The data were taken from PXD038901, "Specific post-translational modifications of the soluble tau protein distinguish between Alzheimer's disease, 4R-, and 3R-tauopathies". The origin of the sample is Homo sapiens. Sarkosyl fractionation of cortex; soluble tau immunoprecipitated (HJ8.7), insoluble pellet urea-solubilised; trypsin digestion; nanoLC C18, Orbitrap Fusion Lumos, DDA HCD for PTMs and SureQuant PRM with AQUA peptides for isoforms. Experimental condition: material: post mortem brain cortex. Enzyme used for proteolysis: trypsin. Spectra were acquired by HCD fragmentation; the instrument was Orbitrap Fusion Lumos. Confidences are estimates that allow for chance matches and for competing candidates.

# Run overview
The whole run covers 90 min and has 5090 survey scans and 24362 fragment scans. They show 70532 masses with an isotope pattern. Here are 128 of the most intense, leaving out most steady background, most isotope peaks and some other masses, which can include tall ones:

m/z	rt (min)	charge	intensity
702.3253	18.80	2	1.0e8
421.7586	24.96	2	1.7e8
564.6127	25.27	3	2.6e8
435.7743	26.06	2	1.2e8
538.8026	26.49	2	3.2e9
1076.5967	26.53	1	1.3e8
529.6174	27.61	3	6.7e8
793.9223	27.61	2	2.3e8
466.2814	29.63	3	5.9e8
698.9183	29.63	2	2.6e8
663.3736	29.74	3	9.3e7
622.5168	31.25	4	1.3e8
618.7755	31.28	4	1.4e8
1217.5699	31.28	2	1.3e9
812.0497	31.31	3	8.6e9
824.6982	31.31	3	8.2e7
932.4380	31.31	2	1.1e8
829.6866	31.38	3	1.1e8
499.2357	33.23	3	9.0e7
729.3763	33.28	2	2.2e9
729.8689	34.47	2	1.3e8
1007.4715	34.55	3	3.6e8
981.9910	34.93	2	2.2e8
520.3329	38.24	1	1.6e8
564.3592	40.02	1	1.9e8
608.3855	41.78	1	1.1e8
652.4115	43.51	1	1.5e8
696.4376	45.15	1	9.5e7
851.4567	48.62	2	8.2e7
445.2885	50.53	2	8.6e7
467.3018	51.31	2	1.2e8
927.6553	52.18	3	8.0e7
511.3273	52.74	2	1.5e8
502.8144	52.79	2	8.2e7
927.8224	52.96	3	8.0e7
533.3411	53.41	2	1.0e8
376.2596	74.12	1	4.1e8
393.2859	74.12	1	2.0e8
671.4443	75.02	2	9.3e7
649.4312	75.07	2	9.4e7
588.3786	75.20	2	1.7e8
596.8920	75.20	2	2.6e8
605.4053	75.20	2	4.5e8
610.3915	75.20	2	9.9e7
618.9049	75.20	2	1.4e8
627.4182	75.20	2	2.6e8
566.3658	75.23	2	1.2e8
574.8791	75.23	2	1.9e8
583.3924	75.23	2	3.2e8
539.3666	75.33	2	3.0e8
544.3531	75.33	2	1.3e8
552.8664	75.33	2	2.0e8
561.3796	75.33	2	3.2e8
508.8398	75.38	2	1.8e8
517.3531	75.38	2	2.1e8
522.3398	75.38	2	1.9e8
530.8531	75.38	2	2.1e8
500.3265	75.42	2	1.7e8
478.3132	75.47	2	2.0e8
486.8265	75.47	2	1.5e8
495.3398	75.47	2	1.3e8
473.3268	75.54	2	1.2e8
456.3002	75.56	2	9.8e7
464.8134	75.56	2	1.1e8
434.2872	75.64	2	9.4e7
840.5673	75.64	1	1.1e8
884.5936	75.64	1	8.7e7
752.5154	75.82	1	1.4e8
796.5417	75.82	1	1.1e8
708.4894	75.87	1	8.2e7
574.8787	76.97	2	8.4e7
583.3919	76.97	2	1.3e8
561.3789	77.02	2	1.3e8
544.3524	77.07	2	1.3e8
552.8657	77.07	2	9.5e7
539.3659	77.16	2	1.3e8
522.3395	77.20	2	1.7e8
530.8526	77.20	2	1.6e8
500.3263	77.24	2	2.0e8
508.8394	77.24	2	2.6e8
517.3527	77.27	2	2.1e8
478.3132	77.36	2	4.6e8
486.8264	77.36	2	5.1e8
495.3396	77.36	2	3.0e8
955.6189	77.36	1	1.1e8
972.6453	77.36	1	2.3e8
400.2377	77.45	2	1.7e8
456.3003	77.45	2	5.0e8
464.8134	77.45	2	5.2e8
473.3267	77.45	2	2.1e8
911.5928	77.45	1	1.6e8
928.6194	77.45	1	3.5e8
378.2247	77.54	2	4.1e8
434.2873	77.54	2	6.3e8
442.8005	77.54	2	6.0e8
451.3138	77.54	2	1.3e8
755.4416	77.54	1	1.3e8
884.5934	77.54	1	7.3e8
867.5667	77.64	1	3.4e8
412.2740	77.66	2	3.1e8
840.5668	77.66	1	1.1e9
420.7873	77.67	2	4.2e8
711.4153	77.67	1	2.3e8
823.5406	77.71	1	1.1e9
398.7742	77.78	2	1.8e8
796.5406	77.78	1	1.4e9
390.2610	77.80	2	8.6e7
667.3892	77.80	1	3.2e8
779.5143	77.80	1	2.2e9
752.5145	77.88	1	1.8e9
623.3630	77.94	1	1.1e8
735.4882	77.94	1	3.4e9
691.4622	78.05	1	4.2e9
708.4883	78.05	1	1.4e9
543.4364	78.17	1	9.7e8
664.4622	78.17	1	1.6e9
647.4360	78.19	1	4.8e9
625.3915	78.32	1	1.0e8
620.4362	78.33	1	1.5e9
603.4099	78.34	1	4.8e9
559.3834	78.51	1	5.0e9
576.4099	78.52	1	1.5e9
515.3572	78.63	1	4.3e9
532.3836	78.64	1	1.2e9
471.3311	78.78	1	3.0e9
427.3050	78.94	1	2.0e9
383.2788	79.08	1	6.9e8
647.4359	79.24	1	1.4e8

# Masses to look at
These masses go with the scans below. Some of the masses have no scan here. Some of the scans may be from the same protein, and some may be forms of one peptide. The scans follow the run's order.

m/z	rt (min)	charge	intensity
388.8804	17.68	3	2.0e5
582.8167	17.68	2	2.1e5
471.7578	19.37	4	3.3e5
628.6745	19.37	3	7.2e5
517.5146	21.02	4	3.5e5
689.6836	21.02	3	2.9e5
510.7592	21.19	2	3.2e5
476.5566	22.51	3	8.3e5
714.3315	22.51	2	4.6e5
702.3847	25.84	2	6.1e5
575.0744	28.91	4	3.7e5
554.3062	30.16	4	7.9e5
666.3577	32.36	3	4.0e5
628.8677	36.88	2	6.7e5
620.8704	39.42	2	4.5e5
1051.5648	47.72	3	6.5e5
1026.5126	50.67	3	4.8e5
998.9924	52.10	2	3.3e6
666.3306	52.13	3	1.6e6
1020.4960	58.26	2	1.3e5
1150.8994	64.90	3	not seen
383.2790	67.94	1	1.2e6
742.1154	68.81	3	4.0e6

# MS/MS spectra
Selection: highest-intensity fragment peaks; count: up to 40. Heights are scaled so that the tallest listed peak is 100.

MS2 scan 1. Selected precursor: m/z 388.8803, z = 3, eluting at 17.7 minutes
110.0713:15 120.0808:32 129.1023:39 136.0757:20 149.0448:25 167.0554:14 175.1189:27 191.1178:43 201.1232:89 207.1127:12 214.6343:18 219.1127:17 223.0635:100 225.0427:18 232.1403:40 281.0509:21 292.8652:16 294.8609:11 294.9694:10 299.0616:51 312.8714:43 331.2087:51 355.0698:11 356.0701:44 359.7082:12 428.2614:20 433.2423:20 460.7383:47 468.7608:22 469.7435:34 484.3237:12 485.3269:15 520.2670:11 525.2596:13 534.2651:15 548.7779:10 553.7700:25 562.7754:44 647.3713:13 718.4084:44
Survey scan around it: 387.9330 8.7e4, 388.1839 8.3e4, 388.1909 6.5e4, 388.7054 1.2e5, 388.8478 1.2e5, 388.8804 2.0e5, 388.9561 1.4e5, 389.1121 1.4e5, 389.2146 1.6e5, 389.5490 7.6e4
Interpreted peaks: 120.0808 [F immonium], 129.1023 [y1-H2O], 201.1232 [a2], 359.7082 [y6(2+)], 433.2423 [y7(2+)], 468.7608 [y8(2+)], 647.3713 [y5], 718.4084 [y6]
Candidate: DLAFAEDKKK
Confidence: 90%
Other candidates: none

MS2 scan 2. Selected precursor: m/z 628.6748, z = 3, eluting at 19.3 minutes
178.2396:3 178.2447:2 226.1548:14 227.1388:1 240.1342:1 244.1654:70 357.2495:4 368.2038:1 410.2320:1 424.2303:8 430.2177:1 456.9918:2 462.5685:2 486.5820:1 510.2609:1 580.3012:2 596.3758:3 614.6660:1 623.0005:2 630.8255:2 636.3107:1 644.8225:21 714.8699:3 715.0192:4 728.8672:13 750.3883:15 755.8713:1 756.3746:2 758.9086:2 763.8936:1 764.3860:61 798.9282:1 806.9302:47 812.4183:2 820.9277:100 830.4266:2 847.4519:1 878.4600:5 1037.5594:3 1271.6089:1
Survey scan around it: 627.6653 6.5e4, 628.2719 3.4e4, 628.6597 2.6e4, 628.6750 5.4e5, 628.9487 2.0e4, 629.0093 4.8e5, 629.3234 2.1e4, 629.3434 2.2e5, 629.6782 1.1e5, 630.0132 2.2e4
Interpreted peaks: 226.1548 [y2-H2O], 227.1388 [y2-NH3], 240.1342 [int. PAA], 244.1654 [y2], 357.2495 [y3], 368.2038 [b4], 424.2303 [b8(2+)], 580.3012 [b11(2+)], 596.3758 [y6], 623.0005 [p-NH3(3+)], 636.3107 [b12-NH3(2+)], 644.8225 [b12(2+)], 728.8672 [b14(2+)], 750.3883 [y14-NH3(2+)], 755.8713 [b15-NH3(2+)], 756.3746 [b15-NH3(2+) 13C], 758.9086 [y14(2+)], 764.3860 [b15(2+)], 812.4183 [b16-NH3(2+)], 820.9277 [b16(2+)], 830.4266 [b8-NH3], 847.4519 [b8], 1037.5594 [y10], 1271.6089 [b12-NH3]
Candidate: GGPRPRPEPSQEPAALPK
Confidence: 90%
Other candidates: none

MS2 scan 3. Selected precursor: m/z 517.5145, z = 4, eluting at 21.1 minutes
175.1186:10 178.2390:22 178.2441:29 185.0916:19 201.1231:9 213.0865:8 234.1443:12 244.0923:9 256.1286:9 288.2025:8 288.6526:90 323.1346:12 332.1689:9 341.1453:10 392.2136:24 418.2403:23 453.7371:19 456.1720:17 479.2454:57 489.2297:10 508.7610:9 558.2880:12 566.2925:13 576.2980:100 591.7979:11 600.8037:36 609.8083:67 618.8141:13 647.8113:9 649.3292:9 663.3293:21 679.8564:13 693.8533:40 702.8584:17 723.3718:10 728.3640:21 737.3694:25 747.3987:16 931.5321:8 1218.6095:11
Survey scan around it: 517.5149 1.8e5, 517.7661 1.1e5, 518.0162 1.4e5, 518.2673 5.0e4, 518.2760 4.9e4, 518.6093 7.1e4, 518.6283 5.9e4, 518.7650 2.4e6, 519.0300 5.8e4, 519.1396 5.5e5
Interpreted peaks: 185.0916 [int. SP], 213.0865 [b2-H2O], 234.1443 [y2], 244.0923 [int. QD], 256.1286 [int. SPA], 288.6526 [y6(2+)], 332.1689 [y7(2+)], 341.1453 [b3-H2O], 392.2136 [y4], 456.1720 [b4-H2O], 479.2454 [y5], 558.2880 [y6-H2O], 566.2925 [b10-H2O(2+)], 576.2980 [y6], 609.8083 [b11-H2O(2+)], 618.8141 [b11(2+)], 663.3293 [y7], 693.8533 [b13-H2O(2+)], 702.8584 [b13(2+)], 737.3694 [b14-H2O(2+)], 1218.6095 [b11-H2O]
Candidate: ETQDPLKLHSSPASPSSASK
Confidence: 90%
Other candidates: none

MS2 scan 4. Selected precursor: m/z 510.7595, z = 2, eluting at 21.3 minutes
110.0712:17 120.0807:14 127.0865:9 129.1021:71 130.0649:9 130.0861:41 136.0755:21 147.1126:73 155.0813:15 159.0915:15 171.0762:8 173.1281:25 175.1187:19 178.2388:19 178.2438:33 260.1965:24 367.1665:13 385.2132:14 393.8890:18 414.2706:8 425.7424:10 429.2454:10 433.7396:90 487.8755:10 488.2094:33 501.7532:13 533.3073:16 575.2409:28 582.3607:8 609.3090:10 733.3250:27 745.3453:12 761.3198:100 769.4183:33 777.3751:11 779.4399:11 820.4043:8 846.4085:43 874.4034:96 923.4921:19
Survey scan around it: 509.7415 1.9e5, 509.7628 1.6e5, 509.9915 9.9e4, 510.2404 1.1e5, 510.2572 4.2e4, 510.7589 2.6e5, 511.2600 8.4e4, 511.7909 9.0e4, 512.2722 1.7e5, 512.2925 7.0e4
Interpreted peaks: 129.1021 [y1-H2O], 130.0861 [y1-NH3], 147.1126 [y1], 159.0915 [W immonium], 260.1965 [y2], 429.2454 [y3-NH3], 488.2094 [b4], 501.7532 [p-H2O(2+)], 533.3073 [y4], 575.2409 [b5], 733.3250 [a6], 761.3198 [b6], 777.3751 [y6], 846.4085 [a7], 874.4034 [b7]
Candidate: SREDSWLK
Confidence: 99%
Other candidates: none

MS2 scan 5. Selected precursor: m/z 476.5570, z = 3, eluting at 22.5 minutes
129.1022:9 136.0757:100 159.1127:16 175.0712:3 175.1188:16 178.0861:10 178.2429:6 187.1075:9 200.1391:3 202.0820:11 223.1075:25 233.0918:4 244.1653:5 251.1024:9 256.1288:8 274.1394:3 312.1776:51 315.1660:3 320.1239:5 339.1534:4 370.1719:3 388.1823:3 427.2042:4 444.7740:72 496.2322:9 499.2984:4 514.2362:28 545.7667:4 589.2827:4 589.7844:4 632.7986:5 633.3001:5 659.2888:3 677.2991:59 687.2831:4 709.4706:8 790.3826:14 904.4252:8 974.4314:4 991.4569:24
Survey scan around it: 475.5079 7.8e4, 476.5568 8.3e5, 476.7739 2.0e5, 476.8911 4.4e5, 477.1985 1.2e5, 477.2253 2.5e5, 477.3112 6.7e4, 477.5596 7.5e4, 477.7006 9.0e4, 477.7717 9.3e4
Interpreted peaks: 136.0757 [Y immonium], 159.1127 [int. SV-CO], 175.0712 [int. SS], 175.1188 [y1], 187.1075 [int. SV], 202.0820 [int. SN], 223.1075 [a2], 233.0918 [b2-H2O], 251.1024 [b2], 256.1288 [int. SSV-H2O], 274.1394 [int. SSV], 312.1776 [y2], 315.1660 [int. SNI], 320.1239 [b3-H2O], 339.1534 [y5(2+)], 388.1823 [int. SVSN], 427.2042 [y3], 496.2322 [y8(2+)], 514.2362 [y4], 545.7667 [y9(2+)], 589.2827 [y10(2+)], 589.7844 [y10(2+) 13C], 632.7986 [y11(2+)], 633.3001 [y11(2+) 13C], 659.2888 [y5-H2O], 677.2991 [y5], 790.3826 [y6], 904.4252 [y7], 974.4314 [y8-NH3], 991.4569 [y8]
Candidate: YSSVSNIYSDHR
Confidence: 99%
Other candidates: none

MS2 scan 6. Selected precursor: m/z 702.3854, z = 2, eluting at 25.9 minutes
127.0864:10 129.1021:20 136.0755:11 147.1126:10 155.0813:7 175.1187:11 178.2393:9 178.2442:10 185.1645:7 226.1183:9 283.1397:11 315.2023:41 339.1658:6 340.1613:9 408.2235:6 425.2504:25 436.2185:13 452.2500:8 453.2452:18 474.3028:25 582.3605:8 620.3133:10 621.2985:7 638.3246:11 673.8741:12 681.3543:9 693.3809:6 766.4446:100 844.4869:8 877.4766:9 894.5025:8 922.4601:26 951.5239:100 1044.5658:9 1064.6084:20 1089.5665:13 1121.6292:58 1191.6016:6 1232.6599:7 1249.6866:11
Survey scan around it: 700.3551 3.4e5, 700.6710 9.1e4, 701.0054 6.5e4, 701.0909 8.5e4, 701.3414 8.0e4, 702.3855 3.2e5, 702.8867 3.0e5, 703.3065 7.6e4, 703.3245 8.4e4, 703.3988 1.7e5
Interpreted peaks: 127.0864 [a2], 129.1021 [y1-H2O], 147.1126 [y1], 155.0813 [b2], 226.1183 [int. PQ], 283.1397 [b3], 315.2023 [y3], 339.1658 [int. PSGP], 340.1613 [b4], 425.2504 [a5], 436.2185 [b5-NH3], 452.2500 [int. PSGPL], 453.2452 [b5], 582.3605 [y6], 620.3133 [b7-H2O], 621.2985 [b7-NH3], 638.3246 [b7], 673.8741 [y14(2+)], 693.3809 [p-H2O(2+)], 766.4446 [y8], 877.4766 [y9-NH3], 894.5025 [y9], 951.5239 [y10], 1064.6084 [y11], 1089.5665 [b12], 1121.6292 [y12], 1232.6599 [y13-NH3], 1249.6866 [y13]
Candidate: GPQGLGQPSGPLPAK
Confidence: 99%
Other candidates: none

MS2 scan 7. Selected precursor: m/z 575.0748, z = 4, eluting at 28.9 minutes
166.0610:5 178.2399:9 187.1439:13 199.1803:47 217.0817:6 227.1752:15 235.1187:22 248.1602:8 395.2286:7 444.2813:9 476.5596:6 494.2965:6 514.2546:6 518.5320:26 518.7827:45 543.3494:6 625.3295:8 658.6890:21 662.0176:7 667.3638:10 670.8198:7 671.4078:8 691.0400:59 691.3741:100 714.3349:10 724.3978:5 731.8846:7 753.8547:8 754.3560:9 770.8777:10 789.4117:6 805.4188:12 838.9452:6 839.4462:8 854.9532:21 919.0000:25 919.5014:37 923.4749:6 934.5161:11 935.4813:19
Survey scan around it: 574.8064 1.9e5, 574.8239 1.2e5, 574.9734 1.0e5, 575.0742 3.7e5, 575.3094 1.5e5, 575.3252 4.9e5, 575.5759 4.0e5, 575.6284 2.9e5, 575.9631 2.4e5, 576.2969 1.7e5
Interpreted peaks: 199.1803 [a2], 227.1752 [b2], 248.1602 [y2], 395.2286 [y3], 494.2965 [y4], 518.5320 [y18(4+)], 518.7827 [y18(4+) 13C], 658.6890 [y17(3+)], 667.3638 [y12(2+)], 691.0400 [y18(3+)], 691.3741 [y18(3+) 13C], 731.8846 [y13(2+)], 805.4188 [y14(2+)], 854.9532 [y15(2+)], 919.0000 [y16(2+)], 919.5014 [y16(2+) 13C]
Candidate: LLPHKVFEGNRPTNSIVFTK
Confidence: 99%
Other candidates: none

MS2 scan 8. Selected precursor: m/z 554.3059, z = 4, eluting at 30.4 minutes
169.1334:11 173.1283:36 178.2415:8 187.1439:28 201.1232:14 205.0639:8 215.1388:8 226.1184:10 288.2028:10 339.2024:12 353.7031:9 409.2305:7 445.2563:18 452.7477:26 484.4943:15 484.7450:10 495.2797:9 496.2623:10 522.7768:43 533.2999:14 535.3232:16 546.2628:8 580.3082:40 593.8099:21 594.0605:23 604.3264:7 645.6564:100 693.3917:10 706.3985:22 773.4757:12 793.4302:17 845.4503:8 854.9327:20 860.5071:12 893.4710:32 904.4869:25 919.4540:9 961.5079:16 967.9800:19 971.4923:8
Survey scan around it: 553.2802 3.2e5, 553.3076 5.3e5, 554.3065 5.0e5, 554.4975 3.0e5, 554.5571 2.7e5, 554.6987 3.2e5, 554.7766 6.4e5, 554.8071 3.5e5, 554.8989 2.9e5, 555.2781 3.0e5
Interpreted peaks: 226.1184 [b2], 353.7031 [y6(2+)], 409.2305 [y3], 495.2797 [y9(2+)], 496.2623 [y4], 604.3264 [b11-H2O(2+)], 706.3985 [y6], 793.4302 [y7], 845.4503 [b8-NH3]
Candidate: QPPKSPQVLYSPVSPLSPHR
Confidence: 90%
Other candidates: none
Probably co-isolated: M(+15.99)GPNIYELR/2 at m/z 554.78, with 205.0639 [b2], 288.2028 [y2], 580.3082 [y4], 693.3917 [y5], 904.4869 [y7], 961.5079 [y8]

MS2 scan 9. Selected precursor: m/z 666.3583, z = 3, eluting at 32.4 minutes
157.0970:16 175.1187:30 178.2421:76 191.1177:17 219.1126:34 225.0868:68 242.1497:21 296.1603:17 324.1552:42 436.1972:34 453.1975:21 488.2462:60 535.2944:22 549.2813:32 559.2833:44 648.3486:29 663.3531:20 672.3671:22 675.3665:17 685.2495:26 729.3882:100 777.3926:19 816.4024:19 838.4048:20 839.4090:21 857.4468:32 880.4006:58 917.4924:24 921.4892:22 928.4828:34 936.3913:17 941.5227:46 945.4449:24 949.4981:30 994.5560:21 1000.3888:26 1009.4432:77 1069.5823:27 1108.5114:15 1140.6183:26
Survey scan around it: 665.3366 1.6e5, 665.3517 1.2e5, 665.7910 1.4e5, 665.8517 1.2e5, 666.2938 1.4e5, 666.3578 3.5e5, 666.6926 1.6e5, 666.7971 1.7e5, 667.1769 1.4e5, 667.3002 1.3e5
Interpreted peaks: 157.0970 [b2], 175.1187 [y1], 242.1497 [int. GLA], 488.2462 [y4], 535.2944 [b10(2+)], 559.2833 [y5], 663.3531 [b13(2+)], 672.3671 [y6], 729.3882 [y7], 857.4468 [y8], 928.4828 [y9], 941.5227 [b9], 949.4981 [y18(2+)], 1069.5823 [b10], 1140.6183 [b11]
Candidate: VGSSMRPLLQAQGLAPSER
Confidence: 99%
Other candidates: none

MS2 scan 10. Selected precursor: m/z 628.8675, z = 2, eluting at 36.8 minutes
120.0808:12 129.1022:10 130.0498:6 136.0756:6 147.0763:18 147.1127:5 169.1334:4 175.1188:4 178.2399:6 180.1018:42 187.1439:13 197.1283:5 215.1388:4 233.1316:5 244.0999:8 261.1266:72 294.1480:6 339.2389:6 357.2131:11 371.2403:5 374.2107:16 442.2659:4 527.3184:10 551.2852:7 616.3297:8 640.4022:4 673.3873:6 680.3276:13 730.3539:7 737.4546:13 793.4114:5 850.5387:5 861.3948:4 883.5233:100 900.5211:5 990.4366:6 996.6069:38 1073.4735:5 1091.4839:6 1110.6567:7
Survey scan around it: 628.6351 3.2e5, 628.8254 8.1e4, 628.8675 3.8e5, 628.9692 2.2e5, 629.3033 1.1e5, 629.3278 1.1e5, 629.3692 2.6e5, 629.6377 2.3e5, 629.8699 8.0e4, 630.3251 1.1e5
Interpreted peaks: 130.0498 [y1-NH3], 147.0763 [y1], 197.1283 [b2-CH4SO], 233.1316 [a2], 261.1266 [b2], 339.2389 [int. PLK], 357.2131 [y3], 374.2107 [b3], 442.2659 [y8(2+)], 527.3184 [int. PLKTS], 673.3873 [y6], 883.5233 [y8], 900.5211 [b8], 996.6069 [y9], 1110.6567 [b10]
Candidate: IM(+15.99)IPLKTSPLQ
Confidence: 99%
Other candidates: none
Probably co-isolated: TIRPM(+15.99)DMETIEASVM(+15.99)K/3 at m/z 628.64, with 147.1127 [y1], 215.1388 [b2], 294.1480 [y2], 371.2403 [b3], 551.2852 [y5], 680.3276 [y6], 730.3539 [b6], 793.4114 [y7], 861.3948 [b7], 990.4366 [b8], 1091.4839 [b9]

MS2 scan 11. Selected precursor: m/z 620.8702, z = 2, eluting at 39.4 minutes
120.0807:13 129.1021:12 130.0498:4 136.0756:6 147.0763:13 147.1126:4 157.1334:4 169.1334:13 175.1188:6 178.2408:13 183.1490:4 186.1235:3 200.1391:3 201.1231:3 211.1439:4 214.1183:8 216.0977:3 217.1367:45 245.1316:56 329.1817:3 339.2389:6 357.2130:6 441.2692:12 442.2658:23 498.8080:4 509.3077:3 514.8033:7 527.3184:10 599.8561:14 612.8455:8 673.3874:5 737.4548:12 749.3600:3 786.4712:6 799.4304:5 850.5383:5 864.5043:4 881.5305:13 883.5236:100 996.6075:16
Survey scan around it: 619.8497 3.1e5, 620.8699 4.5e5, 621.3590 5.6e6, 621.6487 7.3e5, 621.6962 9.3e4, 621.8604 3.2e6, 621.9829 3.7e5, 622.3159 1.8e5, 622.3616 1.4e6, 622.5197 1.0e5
Relative to scan 10, the neutral mass is about 15.99 Da lighter. Recurring here: that scan's y1, y3, y6, y8, y8(2+) and y9. Moved by the same mass: that scan's b2 to 245.1316.
Interpreted peaks: 130.0498 [y1-NH3], 147.0763 [y1], 183.1490 [int. IP-CO], 211.1439 [int. IP], 217.1367 [a2], 245.1316 [b2], 339.2389 [int. PLK], 357.2130 [y3], 442.2658 [y8(2+)], 498.8080 [y9(2+)], 527.3184 [int. PLKTS], 673.3874 [y6], 786.4712 [y7], 883.5236 [y8], 996.6075 [y9]
Candidate: IMIPLKTSPLQ
Confidence: 99%
Other candidates: none

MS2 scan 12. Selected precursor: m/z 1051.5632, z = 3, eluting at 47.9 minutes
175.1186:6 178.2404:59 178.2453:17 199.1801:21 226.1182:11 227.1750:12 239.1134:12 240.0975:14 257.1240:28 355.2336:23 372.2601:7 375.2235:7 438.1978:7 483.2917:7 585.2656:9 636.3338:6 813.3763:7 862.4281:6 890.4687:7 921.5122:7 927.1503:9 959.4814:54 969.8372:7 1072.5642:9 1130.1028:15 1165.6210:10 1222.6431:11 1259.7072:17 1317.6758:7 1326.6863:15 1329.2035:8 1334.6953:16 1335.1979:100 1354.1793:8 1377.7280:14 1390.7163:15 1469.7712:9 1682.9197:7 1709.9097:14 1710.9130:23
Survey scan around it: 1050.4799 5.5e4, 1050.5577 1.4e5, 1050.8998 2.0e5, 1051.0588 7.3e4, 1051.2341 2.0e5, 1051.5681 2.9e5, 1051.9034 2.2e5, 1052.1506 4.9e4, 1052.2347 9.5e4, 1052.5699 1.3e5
Interpreted peaks: 175.1186 [y1], 921.5122 [y8], 1259.7072 [y11], 1329.2035 [y25(2+)], 1377.7280 [y26(2+)], 1469.7712 [y28(2+)]
Candidate: TLPSPPPEEAHLPLAGQASPQLYAASLLQR
Confidence: 60%
Other candidates: none
Probably co-isolated: LIQQPQNASMFVNRPALGILPPENFVEK/3 at m/z 1050.90, with 227.1750 [b2], 355.2336 [b3], 375.2235 [y3], 483.2917 [b4], 636.3338 [y5], 862.4281 [y7], 959.4814 [y8], 1072.5642 [y9]

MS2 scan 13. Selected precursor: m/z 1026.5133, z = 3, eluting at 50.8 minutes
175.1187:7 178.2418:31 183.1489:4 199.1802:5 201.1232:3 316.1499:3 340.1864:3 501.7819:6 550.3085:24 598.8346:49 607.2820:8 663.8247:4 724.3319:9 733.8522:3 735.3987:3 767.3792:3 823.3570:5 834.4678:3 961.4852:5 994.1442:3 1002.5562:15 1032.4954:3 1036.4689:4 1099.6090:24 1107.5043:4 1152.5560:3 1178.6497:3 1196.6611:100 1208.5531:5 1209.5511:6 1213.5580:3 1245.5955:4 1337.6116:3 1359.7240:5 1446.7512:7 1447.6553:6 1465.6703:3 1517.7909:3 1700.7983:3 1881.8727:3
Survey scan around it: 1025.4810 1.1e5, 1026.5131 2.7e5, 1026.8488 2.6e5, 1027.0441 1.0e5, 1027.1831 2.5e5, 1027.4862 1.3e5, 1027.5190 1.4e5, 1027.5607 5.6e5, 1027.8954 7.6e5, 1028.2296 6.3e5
Interpreted peaks: 175.1187 [y1], 201.1232 [int. SL], 316.1499 [int. VES], 340.1864 [int. PIE], 501.7819 [y10(2+)], 550.3085 [y11(2+)], 598.8346 [y12(2+)], 724.3319 [b13(2+)], 735.3987 [y7], 834.4678 [y8], 1002.5562 [y10], 1099.6090 [y11], 1178.6497 [y12-H2O], 1196.6611 [y12], 1245.5955 [b11], 1359.7240 [y13], 1446.7512 [y14], 1447.6553 [b13], 1517.7909 [y15], 1700.7983 [b16-H2O], 1881.8727 [b17]
Candidate: FSPIEEAKDVESDLASYPPPAVSSSLVSR
Confidence: 90%
Other candidates: none

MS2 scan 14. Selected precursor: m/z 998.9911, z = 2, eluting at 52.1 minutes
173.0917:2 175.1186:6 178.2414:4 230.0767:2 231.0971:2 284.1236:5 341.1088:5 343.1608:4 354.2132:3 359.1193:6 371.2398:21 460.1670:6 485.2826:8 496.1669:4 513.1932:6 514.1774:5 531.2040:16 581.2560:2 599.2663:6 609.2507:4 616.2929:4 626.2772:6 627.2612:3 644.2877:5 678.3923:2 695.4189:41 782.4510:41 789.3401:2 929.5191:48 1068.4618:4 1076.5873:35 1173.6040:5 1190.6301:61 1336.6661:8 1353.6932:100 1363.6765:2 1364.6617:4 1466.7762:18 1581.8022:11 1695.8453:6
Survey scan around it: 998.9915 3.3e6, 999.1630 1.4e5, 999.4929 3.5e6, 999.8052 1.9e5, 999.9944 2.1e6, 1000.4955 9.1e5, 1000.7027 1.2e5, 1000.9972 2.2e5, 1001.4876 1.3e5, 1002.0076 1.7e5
Interpreted peaks: 173.0917 [b2], 175.1186 [y1], 230.0767 [int. ND], 231.0971 [int. TE], 284.1236 [b3-H2O], 341.1088 [int. END-H2O], 343.1608 [int. NDI], 354.2132 [y3-NH3], 359.1193 [int. END], 371.2398 [y3], 460.1670 [int. TEND], 485.2826 [y4], 513.1932 [b5-H2O], 514.1774 [b5-NH3], 531.2040 [b5], 616.2929 [a6], 626.2772 [b6-H2O], 627.2612 [b6-NH3], 644.2877 [b6], 678.3923 [y6-NH3], 695.4189 [y6], 782.4510 [y7], 789.3401 [b7-H2O], 929.5191 [y8], 1068.4618 [b9], 1076.5873 [y9], 1173.6040 [y10-NH3], 1190.6301 [y10], 1336.6661 [y11-NH3], 1353.6932 [y11], 1466.7762 [y12], 1581.8022 [y13], 1695.8453 [y14]
Candidate: ATENDIYNFFSPLNPVR
Confidence: 99%
Other candidates: none

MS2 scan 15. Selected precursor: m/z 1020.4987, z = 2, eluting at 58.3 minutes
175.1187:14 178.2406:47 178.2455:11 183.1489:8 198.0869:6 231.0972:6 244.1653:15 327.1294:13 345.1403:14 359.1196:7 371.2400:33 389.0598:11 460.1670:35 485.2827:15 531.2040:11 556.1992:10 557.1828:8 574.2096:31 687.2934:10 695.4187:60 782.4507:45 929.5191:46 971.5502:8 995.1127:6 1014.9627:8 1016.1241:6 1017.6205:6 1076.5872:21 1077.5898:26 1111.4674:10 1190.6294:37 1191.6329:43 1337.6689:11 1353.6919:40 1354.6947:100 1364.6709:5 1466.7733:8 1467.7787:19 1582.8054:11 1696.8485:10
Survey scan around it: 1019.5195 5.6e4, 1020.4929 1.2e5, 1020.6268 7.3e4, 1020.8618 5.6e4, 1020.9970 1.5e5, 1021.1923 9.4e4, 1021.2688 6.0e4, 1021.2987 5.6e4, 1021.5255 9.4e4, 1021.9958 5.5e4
Compared with scan 14, this peptide measures about 43.02 Da heavier. The peaks in common include scan 14's y4, y6, y7, y8, y9, y10, y11 and y12. Moved by the same mass: that scan's b5 to 574.2096, b6 to 687.2934, b9 to 1111.4674.
Interpreted peaks: 175.1187 [y1], 198.0869 [b2-H2O], 231.0972 [int. TE], 327.1294 [b3-H2O], 345.1403 [b3], 359.1196 [int. END], 371.2400 [y3], 460.1670 [int. TEND], 485.2827 [y4], 556.1992 [b5-H2O], 557.1828 [b5-NH3], 574.2096 [b5], 687.2934 [b6], 695.4187 [y6], 782.4507 [y7], 929.5191 [y8], 1076.5872 [y9], 1077.5898 [y9 13C], 1111.4674 [b9], 1190.6294 [y10], 1191.6329 [y10 13C], 1353.6919 [y11], 1466.7733 [y12]
Candidate: (+43.01)-ATENDIYNFFSPLNPVR
Confidence: 60%
Other candidates: none

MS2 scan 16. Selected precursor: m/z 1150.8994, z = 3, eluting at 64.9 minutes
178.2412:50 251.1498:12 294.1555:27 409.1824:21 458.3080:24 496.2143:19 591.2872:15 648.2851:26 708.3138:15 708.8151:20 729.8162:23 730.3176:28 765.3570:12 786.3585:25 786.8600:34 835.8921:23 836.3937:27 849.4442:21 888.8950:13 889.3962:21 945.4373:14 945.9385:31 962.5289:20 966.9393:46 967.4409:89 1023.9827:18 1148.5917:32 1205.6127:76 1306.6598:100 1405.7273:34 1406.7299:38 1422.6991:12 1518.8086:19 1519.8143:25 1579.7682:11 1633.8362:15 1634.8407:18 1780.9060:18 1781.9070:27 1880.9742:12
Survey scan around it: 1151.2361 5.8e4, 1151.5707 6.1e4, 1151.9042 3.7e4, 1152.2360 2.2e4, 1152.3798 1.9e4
Interpreted peaks: 294.1555 [b2], 409.1824 [b3], 458.3080 [y4], 496.2143 [b4], 591.2872 [b5-H2O], 648.2851 [b11(2+)], 729.8162 [b12(2+)], 730.3176 [b12(2+) 13C], 786.3585 [b13(2+)], 786.8600 [b13(2+) 13C], 835.8921 [b14(2+)], 836.3937 [b14(2+) 13C], 849.4442 [y7], 962.5289 [y8], 966.9393 [b16(2+)], 967.4409 [b16(2+) 13C], 1148.5917 [y10], 1205.6127 [y11], 1306.6598 [y12], 1405.7273 [y13], 1406.7299 [y13 13C], 1518.8086 [y14], 1519.8143 [y14 13C], 1633.8362 [y15], 1634.8407 [y15 13C], 1780.9060 [y16], 1781.9070 [y16 13C]
Candidate: (+43.01)-LHDSISEEGFHYLVFDLVTGGELFEDIVAR
Confidence: 80%
Other candidates: none

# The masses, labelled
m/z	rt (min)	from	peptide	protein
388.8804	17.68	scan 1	DLAFAEDKKK	BSN
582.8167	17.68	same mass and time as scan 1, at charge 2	DLAFAEDKKK	BSN
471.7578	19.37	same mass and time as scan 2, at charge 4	GGPRPRPEPSQEPAALPK	BSN
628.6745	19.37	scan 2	GGPRPRPEPSQEPAALPK	BSN
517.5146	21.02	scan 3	ETQDPLKLHSSPASPSSASK	BSN
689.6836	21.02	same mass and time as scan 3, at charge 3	ETQDPLKLHSSPASPSSASK	BSN
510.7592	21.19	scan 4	SREDSWLK	NIPSNAP2
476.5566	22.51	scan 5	YSSVSNIYSDHR	BSN
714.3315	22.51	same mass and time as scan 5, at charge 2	YSSVSNIYSDHR	BSN
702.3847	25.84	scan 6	GPQGLGQPSGPLPAK	BSN
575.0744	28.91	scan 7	LLPHKVFEGNRPTNSIVFTK	GPI
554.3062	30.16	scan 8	QPPKSPQVLYSPVSPLSPHR	BSN
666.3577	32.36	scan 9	VGSSMRPLLQAQGLAPSER	BSN
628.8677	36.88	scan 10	IM(+15.99)IPLKTSPLQ	NIPSNAP2
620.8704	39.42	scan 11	IMIPLKTSPLQ	NIPSNAP2
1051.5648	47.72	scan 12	TLPSPPPEEAHLPLAGQASPQLYAASLLQR (uncertain)	BSN, if the peptide is right
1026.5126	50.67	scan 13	FSPIEEAKDVESDLASYPPPAVSSSLVSR	BSN
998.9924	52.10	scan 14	ATENDIYNFFSPLNPVR	HNRNPH1 (or a close relative)
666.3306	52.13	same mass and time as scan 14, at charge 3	ATENDIYNFFSPLNPVR	HNRNPH1 (or a close relative)
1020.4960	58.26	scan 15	(+43.01)-ATENDIYNFFSPLNPVR (uncertain)	HNRNPH1 (or a close relative), if the peptide is right
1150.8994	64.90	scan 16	(+43.01)-LHDSISEEGFHYLVFDLVTGGELFEDIVAR (uncertain)	CAMK2B (or a close relative), if the peptide is right
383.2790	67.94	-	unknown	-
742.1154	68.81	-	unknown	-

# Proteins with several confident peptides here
- Scans 1, 2, 3, 5, 6, 8, 9 and 13: 8 peptides of Protein bassoon (BSN, Q9UPA5). These scans cover residues 557-571, 727-745, 877-894, 1277-1286, 1349-1368, 2061-2072, 2786-2805 and 3372-3400 of its 3926 residues. Scan 12 may belong here too.
- Scans 4, 10 and 11: 2 peptides of Protein NipSnap homolog 2 (NIPSNAP2, O75323). These scans cover residues 40-47 and 276-286 of its 286 residues.